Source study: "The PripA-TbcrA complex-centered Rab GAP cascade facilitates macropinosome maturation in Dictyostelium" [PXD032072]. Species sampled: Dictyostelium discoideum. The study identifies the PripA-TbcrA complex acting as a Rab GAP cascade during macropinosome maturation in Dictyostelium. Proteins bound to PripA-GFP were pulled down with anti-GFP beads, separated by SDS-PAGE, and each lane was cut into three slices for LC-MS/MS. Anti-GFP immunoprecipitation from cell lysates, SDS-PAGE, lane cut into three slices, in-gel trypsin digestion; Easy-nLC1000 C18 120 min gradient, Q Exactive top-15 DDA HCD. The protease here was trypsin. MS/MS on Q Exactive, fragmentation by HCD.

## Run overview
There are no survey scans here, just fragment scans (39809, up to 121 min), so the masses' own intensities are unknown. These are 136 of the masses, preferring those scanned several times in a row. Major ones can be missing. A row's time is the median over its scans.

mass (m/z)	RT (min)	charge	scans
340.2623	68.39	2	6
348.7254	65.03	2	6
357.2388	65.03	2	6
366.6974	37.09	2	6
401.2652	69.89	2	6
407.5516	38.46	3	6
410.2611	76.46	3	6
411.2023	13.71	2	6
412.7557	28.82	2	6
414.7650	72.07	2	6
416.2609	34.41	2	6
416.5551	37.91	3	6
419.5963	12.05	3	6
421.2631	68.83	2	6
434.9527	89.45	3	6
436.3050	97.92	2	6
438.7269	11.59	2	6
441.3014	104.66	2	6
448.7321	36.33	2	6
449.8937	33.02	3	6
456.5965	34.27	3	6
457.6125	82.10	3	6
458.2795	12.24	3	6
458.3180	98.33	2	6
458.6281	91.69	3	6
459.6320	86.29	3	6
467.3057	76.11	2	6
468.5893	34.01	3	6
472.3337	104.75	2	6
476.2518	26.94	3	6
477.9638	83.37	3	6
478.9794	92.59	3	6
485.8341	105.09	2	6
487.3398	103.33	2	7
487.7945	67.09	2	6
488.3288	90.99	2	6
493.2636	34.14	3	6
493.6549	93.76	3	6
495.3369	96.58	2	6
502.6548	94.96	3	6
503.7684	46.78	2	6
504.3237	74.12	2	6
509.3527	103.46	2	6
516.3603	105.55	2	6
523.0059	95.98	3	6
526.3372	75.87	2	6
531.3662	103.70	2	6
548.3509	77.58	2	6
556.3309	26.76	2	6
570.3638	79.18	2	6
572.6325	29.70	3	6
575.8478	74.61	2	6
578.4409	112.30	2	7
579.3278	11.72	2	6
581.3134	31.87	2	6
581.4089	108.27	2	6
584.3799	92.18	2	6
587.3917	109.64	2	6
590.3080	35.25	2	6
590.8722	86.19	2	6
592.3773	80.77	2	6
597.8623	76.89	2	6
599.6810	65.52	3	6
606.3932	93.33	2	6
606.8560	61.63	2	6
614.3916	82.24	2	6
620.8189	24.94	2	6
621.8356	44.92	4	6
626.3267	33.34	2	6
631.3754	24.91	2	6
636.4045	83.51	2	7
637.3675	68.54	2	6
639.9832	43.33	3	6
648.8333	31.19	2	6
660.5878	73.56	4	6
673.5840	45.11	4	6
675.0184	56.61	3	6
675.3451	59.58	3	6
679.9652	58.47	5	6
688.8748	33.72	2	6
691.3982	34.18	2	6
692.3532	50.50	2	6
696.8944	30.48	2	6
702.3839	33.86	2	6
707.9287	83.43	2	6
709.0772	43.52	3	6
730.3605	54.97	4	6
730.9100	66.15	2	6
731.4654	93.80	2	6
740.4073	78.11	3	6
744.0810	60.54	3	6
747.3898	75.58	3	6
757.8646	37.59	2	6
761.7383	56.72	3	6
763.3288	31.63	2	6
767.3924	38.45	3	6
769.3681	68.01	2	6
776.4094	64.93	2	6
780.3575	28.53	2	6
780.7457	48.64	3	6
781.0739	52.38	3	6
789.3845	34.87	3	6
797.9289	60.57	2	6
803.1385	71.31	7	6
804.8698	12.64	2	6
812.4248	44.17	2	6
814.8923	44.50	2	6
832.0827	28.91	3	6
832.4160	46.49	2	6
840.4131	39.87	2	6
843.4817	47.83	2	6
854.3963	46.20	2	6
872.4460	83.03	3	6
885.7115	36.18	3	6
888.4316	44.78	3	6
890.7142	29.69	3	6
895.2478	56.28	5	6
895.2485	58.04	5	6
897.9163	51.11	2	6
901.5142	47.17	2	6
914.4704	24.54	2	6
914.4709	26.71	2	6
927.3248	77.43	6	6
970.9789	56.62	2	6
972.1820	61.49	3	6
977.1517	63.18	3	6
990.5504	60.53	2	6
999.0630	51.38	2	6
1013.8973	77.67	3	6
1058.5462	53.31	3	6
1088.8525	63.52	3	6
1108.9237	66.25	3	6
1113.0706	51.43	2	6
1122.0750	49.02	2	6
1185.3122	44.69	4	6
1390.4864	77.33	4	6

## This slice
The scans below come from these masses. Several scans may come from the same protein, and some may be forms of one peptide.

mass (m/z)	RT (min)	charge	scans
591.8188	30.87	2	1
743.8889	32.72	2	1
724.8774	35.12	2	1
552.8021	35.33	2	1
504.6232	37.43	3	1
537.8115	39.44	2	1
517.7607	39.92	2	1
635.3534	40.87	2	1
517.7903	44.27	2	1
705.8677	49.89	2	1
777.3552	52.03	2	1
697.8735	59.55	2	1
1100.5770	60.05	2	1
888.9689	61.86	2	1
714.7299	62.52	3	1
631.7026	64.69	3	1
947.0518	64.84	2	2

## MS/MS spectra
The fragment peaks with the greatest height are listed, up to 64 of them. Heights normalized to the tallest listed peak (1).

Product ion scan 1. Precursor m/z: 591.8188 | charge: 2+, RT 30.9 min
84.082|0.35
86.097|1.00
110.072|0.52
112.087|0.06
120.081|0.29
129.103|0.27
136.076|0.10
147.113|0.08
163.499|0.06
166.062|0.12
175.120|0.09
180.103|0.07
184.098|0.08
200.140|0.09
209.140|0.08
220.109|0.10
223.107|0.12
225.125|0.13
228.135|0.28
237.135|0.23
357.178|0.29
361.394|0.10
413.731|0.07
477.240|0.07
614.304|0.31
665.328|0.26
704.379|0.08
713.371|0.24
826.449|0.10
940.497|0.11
Putative peptide: (+42.01)-SINLVHQSSR (very strong, 99%)
Fragment assignments: 175.120: y1; 477.240: y4; 614.304: y5; 713.371: y6; 826.449: y7; 413.731: y7 2+; 940.497: y8; 357.178: b3; 225.125: b2-H2O; 200.140: internal-IN-CO; 209.140: internal-VH-CO; 228.135: internal-IN; 237.135: internal-VH; 86.097: L/I immonium; 110.072: H immonium; 112.087: R-NH3 immonium

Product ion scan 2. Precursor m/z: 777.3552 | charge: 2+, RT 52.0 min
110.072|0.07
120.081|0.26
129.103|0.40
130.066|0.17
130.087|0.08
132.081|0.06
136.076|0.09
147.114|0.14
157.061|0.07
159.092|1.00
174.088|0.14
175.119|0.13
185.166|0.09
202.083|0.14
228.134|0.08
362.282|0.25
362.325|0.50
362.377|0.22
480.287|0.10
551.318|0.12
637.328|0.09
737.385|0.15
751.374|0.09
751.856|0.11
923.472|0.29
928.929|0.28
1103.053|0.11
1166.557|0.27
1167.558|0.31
Putative peptide: NSWGADWGEAGYLK (strong, 90%)
Fragment assignments: 147.114: y1; 480.287: y4; 551.318: y5; 737.385: y7; 923.472: y8; 1166.557: y11; 202.083: b2; 129.103: y1-H2O; 130.087: y1-NH3; 174.088: a2; 136.076: Y immonium; 159.092: W immonium; 1167.558: y11 13C

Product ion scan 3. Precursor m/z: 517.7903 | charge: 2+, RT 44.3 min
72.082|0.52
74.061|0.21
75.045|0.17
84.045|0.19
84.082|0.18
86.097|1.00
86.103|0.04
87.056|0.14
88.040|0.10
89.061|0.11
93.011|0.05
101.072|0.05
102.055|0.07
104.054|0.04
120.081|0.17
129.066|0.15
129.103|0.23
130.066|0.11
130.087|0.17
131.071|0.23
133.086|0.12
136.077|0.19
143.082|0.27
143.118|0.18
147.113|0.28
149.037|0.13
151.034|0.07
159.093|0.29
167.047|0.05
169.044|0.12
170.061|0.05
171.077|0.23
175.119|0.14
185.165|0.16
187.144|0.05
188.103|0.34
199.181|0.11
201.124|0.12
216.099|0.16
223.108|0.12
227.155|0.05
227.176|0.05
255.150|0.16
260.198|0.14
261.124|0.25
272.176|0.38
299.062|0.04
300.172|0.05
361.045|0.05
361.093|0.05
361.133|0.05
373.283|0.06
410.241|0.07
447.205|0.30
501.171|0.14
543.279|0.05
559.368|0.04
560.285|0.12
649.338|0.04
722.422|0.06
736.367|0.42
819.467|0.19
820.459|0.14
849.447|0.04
Putative peptide: NTPYWIIK (very strong, 99%)
Fragment assignments: 147.113: y1; 260.198: y2; 373.283: y3; 559.368: y4; 722.422: y5; 819.467: y6; 410.241: y6 2+; 216.099: b2; 129.103: y1-H2O; 130.087: y1-NH3; 87.056: a1; 188.103: a2; 447.205: internal-PYW; 560.285: internal-PYWI; 74.061: T immonium; 84.082: K-NH3 immonium; 86.097: L/I immonium; 136.077: Y immonium; 159.093: W immonium

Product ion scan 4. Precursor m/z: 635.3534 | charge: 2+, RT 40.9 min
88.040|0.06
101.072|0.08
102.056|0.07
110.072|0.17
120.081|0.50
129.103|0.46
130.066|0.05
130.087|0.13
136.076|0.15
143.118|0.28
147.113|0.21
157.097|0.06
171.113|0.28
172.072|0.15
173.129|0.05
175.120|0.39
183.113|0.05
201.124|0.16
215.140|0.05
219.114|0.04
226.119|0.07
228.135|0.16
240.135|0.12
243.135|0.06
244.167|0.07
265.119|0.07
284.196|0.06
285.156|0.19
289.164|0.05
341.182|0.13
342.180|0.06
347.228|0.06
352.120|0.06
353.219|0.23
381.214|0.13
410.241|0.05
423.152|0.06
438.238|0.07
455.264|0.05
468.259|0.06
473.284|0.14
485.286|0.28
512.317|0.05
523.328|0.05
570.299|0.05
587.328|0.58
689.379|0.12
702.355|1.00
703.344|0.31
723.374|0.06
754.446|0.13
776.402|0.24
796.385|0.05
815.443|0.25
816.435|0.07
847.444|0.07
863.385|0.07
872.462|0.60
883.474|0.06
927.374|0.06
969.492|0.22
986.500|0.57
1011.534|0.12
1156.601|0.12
Putative peptide: LGLNGIDNGQIR (very strong, 99%)
Fragment assignments: 175.120: y1; 473.284: y4; 587.328: y5; 702.355: y6; 815.443: y7; 872.462: y8; 986.500: y9; 1156.601: y11; 171.113: b2; 284.196: b3; 455.264: b5; 570.299: y5-NH3; 381.214: b4-NH3; 438.238: b5-NH3; 143.118: a2; 172.072: internal-NG; 228.135: internal-LN; 285.156: internal-GLN; 342.180: internal-GLNG; 88.040: D immonium; 101.072: Q immonium

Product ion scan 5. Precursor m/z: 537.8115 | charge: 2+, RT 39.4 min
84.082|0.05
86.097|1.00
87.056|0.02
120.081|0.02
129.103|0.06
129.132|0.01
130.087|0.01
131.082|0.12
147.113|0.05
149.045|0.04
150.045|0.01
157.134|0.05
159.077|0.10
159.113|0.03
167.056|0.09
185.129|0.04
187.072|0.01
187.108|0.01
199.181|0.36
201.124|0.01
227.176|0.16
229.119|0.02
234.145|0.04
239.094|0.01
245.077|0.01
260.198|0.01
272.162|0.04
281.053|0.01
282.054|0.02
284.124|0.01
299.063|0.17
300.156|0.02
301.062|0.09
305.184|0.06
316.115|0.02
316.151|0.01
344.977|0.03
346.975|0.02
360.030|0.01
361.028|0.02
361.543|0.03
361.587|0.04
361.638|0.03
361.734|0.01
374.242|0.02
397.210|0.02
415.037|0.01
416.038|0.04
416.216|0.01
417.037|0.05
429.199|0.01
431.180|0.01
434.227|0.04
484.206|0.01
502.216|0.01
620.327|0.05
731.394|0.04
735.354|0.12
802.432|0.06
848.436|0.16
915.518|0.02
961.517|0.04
Putative peptide: LLIDSVEASK (very strong, 99%)
Fragment assignments: 147.113: y1; 234.145: y2; 305.184: y3; 434.227: y4; 620.327: y6; 735.354: y7; 848.436: y8; 961.517: y9; 227.176: b2; 129.103: y1-H2O; 130.087: y1-NH3; 416.216: y4-H2O; 199.181: a2; 131.082: internal-AS-CO; 159.077: internal-AS; 159.113: internal-SV-CO; 187.108: internal-SV; 201.124: internal-ID-CO; 229.119: internal-ID; 300.156: internal-VEA; 316.151: internal-IDS; 431.180: internal-DSVE; 84.082: K-NH3 immonium; 86.097: L/I immonium

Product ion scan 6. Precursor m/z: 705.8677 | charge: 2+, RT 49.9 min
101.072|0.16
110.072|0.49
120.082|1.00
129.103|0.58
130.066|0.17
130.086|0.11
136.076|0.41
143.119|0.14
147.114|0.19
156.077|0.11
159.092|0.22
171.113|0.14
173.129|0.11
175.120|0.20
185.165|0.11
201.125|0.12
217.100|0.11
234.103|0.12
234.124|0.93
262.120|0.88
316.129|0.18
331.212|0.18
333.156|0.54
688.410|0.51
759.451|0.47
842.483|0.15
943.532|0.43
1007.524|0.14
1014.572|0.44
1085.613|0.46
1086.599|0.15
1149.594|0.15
Putative peptide: NFAATM(+15.99)APFIVGR (very strong, 99%)
Fragment assignments: 175.120: y1; 331.212: y3; 688.410: y6; 759.451: y7; 1007.524: y9; 1149.594: y11; 262.120: b2; 333.156: b3; 842.483: y8-CH4SO; 943.532: y9-CH4SO; 1014.572: y10-CH4SO; 1085.613: y11-CH4SO; 316.129: b3-NH3; 234.124: a2; 120.082: F immonium

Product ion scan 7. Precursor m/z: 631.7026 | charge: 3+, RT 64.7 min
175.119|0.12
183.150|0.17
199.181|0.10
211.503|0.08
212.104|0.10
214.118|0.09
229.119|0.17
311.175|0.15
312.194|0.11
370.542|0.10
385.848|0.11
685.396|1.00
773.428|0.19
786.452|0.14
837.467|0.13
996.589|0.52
Putative peptide: LLNVNELTPLTPNVISR (strong, 90%)
Fragment assignments: 175.119: y1; 685.396: y6; 786.452: y7; 996.589: y9; 199.181: a2; 212.104: internal-PN; 214.118: internal-NV; 312.194: internal-LTP

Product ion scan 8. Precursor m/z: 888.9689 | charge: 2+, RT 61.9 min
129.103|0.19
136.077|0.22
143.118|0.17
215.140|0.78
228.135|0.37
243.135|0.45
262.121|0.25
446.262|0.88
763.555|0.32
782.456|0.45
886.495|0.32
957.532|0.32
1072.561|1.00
Putative peptide: ELFNSIDANINVGELK at M+1 (strong, 85%)
Fragment assignments: 446.262: y4; 886.495: y8; 957.532: y9; 1072.561: y10; 243.135: b2; 129.103: y1-H2O; 215.140: a2; 228.135: internal-NI

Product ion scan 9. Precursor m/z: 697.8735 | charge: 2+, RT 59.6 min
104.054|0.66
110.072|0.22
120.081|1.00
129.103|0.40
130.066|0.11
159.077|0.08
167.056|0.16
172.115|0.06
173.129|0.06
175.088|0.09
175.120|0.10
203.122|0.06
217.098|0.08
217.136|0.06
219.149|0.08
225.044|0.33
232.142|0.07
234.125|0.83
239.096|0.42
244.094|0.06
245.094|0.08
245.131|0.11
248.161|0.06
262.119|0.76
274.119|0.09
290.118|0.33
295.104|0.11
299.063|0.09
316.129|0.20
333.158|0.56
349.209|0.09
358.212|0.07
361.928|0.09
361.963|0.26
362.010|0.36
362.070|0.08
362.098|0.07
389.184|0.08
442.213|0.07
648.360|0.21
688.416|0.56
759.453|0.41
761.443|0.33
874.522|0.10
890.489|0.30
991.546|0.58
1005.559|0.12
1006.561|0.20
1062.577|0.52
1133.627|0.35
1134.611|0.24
Compared with scan 6, this peptide measures about 15.99 Da lighter. The peaks in common include that scan's b2, b3, y1, y6 and y7. Moved by the same mass: scan 6's y9 to 991.546, y11 to 1133.627.
Putative peptide: NFAATMAPFIVGR (very strong, 99%)
Fragment assignments: 175.120: y1; 232.142: y2; 688.416: y6; 759.453: y7; 890.489: y8; 991.546: y9; 1062.577: y10; 1133.627: y11; 262.119: b2; 333.158: b3; 245.094: b2-NH3; 316.129: b3-NH3; 234.125: a2; 217.136: internal-PF-CO; 245.131: internal-PF; 358.212: internal-PFI; 104.054: M immonium; 120.081: F immonium

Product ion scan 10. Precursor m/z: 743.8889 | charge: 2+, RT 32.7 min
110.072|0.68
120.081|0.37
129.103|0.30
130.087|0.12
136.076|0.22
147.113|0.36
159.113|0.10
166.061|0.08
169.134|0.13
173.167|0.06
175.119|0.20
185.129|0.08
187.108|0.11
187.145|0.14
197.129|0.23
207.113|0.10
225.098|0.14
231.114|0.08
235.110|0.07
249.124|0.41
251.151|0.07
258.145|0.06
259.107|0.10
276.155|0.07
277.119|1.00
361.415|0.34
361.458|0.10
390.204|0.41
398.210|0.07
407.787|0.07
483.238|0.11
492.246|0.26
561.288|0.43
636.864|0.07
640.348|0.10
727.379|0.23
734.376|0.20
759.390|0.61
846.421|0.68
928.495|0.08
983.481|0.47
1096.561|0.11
Putative peptide: EFIIHSPTPTSEK at M+1 (very strong, 99%)
Fragment assignments: 147.113: y1; 276.155: y2; 561.288: y5; 759.390: y7; 846.421: y8; 983.481: y9; 492.246: y9 2+; 1096.561: y10; 277.119: b2; 390.204: b3; 640.348: b5; 727.379: b6; 129.103: y1-H2O; 130.087: y1-NH3; 258.145: y2-H2O; 483.238: y9-H2O 2+; 259.107: b2-H2O; 249.124: a2; 734.376: precursor-H2O 2+; 225.098: internal-HS; 251.151: internal-IH; 110.072: H immonium; 120.081: F immonium

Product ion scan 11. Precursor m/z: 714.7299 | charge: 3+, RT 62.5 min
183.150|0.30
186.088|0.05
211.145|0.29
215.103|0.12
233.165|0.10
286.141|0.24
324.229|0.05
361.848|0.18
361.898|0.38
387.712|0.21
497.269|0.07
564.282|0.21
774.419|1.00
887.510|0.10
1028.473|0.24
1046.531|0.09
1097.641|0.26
Putative peptide: FIQGTIAENAPIIPISAQMK (weak, 60%)
Fragment assignments: 564.282: y5; 774.419: y7; 387.712: y7 2+; 887.510: y8; 1097.641: y10; 233.165: a2; 183.150: internal-PI-CO; 186.088: internal-QG; 211.145: internal-PI; 324.229: internal-PII; 497.269: internal-PISAQ

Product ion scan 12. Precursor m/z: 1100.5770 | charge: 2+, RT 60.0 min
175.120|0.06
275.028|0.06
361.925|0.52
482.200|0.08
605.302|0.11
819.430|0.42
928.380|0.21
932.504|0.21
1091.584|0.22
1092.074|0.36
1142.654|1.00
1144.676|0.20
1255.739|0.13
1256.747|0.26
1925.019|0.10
Putative peptide: QFGPSANNELPLITLSSQQR (strong, 90%)
Fragment assignments: 175.120: y1; 605.302: y5; 819.430: y7; 932.504: y8; 1142.654: y10; 1255.739: y11; 1925.019: y18; 928.380: b9-NH3; 1091.584: precursor-H2O 2+; 1092.074: precursor-NH3 2+

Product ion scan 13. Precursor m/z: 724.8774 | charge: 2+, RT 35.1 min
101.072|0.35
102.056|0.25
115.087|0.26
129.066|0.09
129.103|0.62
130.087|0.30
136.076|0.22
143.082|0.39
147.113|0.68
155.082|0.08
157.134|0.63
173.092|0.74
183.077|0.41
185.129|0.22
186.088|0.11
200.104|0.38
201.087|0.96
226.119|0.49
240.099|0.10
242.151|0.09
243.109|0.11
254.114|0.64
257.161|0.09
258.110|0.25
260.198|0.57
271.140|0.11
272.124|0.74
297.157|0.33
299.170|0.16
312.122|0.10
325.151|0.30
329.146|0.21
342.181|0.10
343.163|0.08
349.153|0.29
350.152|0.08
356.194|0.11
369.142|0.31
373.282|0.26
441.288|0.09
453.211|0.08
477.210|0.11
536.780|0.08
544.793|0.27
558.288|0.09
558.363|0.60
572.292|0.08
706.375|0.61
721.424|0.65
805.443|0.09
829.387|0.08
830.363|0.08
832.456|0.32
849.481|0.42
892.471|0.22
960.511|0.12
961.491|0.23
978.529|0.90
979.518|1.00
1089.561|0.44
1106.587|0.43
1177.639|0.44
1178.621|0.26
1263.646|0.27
Putative peptide: EAAAQEQYGQILK (very strong, 99%)
Fragment assignments: 147.113: y1; 260.198: y2; 373.282: y3; 558.363: y5; 721.424: y6; 849.481: y7; 978.529: y8; 1106.587: y9; 201.087: b2; 272.124: b3; 343.163: b4; 129.103: y1-H2O; 130.087: y1-NH3; 832.456: y7-NH3; 960.511: y8-H2O; 1089.561: y9-NH3; 544.793: y9-H2O 2+; 183.077: b2-H2O; 254.114: b3-H2O; 325.151: b4-H2O; 453.211: b5-H2O; 102.056: a1; 173.092: a2; 115.087: internal-AA-CO; 143.082: internal-AA; 186.088: internal-GQ; 200.104: internal-AQ; 240.099: internal-QE-H2O; 258.110: internal-QE; 271.140: internal-AAQ; 329.146: internal-AQE; 342.181: internal-AAAQ; 349.153: internal-QYG; 477.210: internal-QYGQ; 101.072: Q immonium; 136.076: Y immonium
Probably co-isolated: AIGGGLSSVGGGSSTIK [z=2] - 185.129: b2; 242.151: b3; 299.170: b4; 356.194: b5; 706.375: y8; 805.443: y9; 892.471: y10

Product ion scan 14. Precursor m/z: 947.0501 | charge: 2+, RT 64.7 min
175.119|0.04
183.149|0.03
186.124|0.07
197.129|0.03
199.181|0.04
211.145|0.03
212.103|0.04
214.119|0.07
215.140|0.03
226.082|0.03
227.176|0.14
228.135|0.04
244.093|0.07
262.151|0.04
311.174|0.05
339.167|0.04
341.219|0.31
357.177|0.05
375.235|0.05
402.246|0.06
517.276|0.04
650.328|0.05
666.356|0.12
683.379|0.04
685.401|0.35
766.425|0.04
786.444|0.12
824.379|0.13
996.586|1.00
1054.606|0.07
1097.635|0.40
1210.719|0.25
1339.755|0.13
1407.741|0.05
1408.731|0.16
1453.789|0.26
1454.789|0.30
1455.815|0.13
The same neutral mass as scan 7, at another charge and at about the same time. The peaks in common include that scan's y1, y6, y7 and y9.
Putative peptide: LLNVNELTPLTPNVISR (very strong, 99%)
Fragment assignments: 175.119: y1; 262.151: y2; 375.235: y3; 685.401: y6; 786.444: y7; 996.586: y9; 1097.635: y10; 1210.719: y11; 1339.755: y12; 227.176: b2; 341.219: b3; 683.379: b6; 199.181: a2; 183.149: internal-PL-CO; 186.124: internal-NV-CO; 197.129: internal-LT-H2O; 211.145: internal-PL; 212.103: internal-PN; 214.119: internal-NV; 215.140: internal-LT; 226.082: internal-NE-H2O; 228.135: internal-LN; 244.093: internal-NE; 311.174: internal-PNV; 339.167: internal-NEL-H2O; 357.177: internal-NEL

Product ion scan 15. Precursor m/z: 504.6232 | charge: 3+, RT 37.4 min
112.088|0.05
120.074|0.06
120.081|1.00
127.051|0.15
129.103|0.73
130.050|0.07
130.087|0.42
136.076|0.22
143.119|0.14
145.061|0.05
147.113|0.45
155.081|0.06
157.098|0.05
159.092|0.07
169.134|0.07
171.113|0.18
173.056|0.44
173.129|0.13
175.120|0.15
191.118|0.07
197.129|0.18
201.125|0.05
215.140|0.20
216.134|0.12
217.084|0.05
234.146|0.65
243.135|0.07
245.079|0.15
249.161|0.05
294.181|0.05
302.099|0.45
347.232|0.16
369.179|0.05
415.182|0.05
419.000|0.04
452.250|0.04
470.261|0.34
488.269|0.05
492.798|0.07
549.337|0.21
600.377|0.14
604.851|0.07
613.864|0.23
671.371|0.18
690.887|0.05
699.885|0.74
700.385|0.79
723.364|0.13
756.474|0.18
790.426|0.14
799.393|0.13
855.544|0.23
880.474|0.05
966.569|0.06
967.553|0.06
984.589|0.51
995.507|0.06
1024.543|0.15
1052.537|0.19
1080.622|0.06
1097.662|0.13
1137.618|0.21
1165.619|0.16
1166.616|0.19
Putative peptide: IGDEIEVRPGVISK (very strong, 99%)
Fragment assignments: 147.113: y1; 234.146: y2; 347.232: y3; 600.377: y6; 756.474: y7; 855.544: y8; 984.589: y9; 492.798: y9 2+; 1097.662: y10; 549.337: y10 2+; 613.864: y11 2+; 671.371: y12 2+; 699.885: y13 2+; 171.113: b2; 415.182: b4; 1165.619: b11; 129.103: y1-H2O; 130.087: y1-NH3; 216.134: y2-H2O; 215.140: y4-NH3 2+; 966.569: y9-H2O; 967.553: y9-NH3; 604.851: y11-H2O 2+; 690.887: y13-H2O 2+; 143.119: a2; 145.061: internal-GD-CO; 155.081: internal-PG; 157.098: internal-GV; 173.056: internal-GD; 173.129: internal-IS-CO; 201.125: internal-IS; 217.084: internal-DE-CO; 243.135: internal-EI; 245.079: internal-DE; 302.099: internal-GDE; 112.088: R-NH3 immonium; 700.385: y13 2+ 13C; 1166.616: b11 13C

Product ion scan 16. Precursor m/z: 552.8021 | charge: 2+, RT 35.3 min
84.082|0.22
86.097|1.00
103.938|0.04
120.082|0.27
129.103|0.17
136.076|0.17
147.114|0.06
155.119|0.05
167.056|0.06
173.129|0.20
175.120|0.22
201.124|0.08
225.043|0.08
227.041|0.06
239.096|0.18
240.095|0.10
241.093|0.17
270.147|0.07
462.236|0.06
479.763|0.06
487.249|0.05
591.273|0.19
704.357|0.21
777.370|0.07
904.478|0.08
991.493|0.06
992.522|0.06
Putative peptide: ISSIIEDATR (very strong, 99%)
Fragment assignments: 175.120: y1; 462.236: y4; 591.273: y5; 704.357: y6; 904.478: y8; 991.493: y9; 201.124: b2; 487.249: y9-H2O 2+; 270.147: b3-H2O; 173.129: a2; 86.097: L/I immonium

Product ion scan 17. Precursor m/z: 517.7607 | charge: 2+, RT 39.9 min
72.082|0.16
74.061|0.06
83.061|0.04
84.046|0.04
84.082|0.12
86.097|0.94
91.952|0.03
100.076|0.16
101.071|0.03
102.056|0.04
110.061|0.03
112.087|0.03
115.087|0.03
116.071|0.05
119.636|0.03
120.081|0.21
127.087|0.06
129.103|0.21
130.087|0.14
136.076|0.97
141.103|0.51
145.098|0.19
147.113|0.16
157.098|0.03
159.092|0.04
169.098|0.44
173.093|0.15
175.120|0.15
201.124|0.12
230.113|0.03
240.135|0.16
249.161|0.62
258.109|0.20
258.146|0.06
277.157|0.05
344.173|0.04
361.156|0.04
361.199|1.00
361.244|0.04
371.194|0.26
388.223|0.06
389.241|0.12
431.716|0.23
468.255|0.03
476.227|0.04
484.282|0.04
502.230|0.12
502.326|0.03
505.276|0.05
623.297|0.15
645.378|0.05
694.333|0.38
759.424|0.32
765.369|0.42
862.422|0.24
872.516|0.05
Putative peptide: ATPAAFDWR (very strong, 99%)
Fragment assignments: 175.120: y1; 361.199: y2; 476.227: y3; 623.297: y4; 694.333: y5; 765.369: y6; 862.422: y7; 431.716: y7 2+; 173.093: b2; 344.173: y2-NH3; 145.098: a2; 240.135: internal-PAA; 502.230: internal-PAAFD; 74.061: T immonium; 112.087: R-NH3 immonium; 120.081: F immonium; 159.092: W immonium

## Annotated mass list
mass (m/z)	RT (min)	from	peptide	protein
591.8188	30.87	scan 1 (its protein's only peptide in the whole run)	(+42.01)-SINLVHQSSR	Methyltransferase type 11 domain-containing protein (Q55GC0) (rests on one peptide)
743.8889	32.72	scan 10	EFIIHSPTPTSEK at M+1	Acyl-coenzyme A oxidase (Q75JL8)
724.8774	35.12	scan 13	EAAAQEQYGQILK	eif2s3
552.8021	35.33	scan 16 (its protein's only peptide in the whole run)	ISSIIEDATR	cpnF (rests on one peptide)
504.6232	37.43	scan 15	IGDEIEVRPGVISK	eif2s3
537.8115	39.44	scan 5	LLIDSVEASK	Acyl-coenzyme A oxidase (Q75JL8)
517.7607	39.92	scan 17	ATPAAFDWR	Cysteine protease (Q54F16)
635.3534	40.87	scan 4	LGLNGIDNGQIR	Acyl-coenzyme A oxidase (Q75JL8)
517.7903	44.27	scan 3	NTPYWIIK	Cysteine protease (Q54F16)
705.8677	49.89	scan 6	NFAATM(+15.99)APFIVGR	Acyl-coenzyme A oxidase (Q75JL8)
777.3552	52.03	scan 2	NSWGADWGEAGYLK	Cysteine protease (Q54F16)
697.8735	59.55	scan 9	NFAATMAPFIVGR	Acyl-coenzyme A oxidase (Q75JL8)
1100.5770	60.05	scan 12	QFGPSANNELPLITLSSQQR	Acyl-coenzyme A oxidase (Q75JL8)
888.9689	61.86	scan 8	ELFNSIDANINVGELK at M+1	Acyl-coenzyme A oxidase (Q75JL8)
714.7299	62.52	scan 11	FIQGTIAENAPIIPISAQMK (uncertain)	eif2s3, if the peptide is right
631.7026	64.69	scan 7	LLNVNELTPLTPNVISR	eif2s3
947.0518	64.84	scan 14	LLNVNELTPLTPNVISR	eif2s3

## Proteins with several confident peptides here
- Scans 2, 3 and 17: 3 peptides of Cysteine protease (DDB_G0291191, Q54F16). These scans cover residues 115-123 and 308-329 of its 352 residues.
- Scans 4, 5, 6, 8, 9, 10 and 12: 6 peptides of Acyl-coenzyme A oxidase (DDB_G0276065, Q75JL8). These scans cover residues 30-55, 190-202, 258-269, 303-315 and 342-361 of its 628 residues.
- Scans 7, 13, 14 and 15: 3 peptides of Eukaryotic translation initiation factor 2 subunit 3 (eif2s3, Q54XD8). These scans cover residues 16-32, 191-203 and 284-297 of its 460 residues. Scan 11 may belong here too.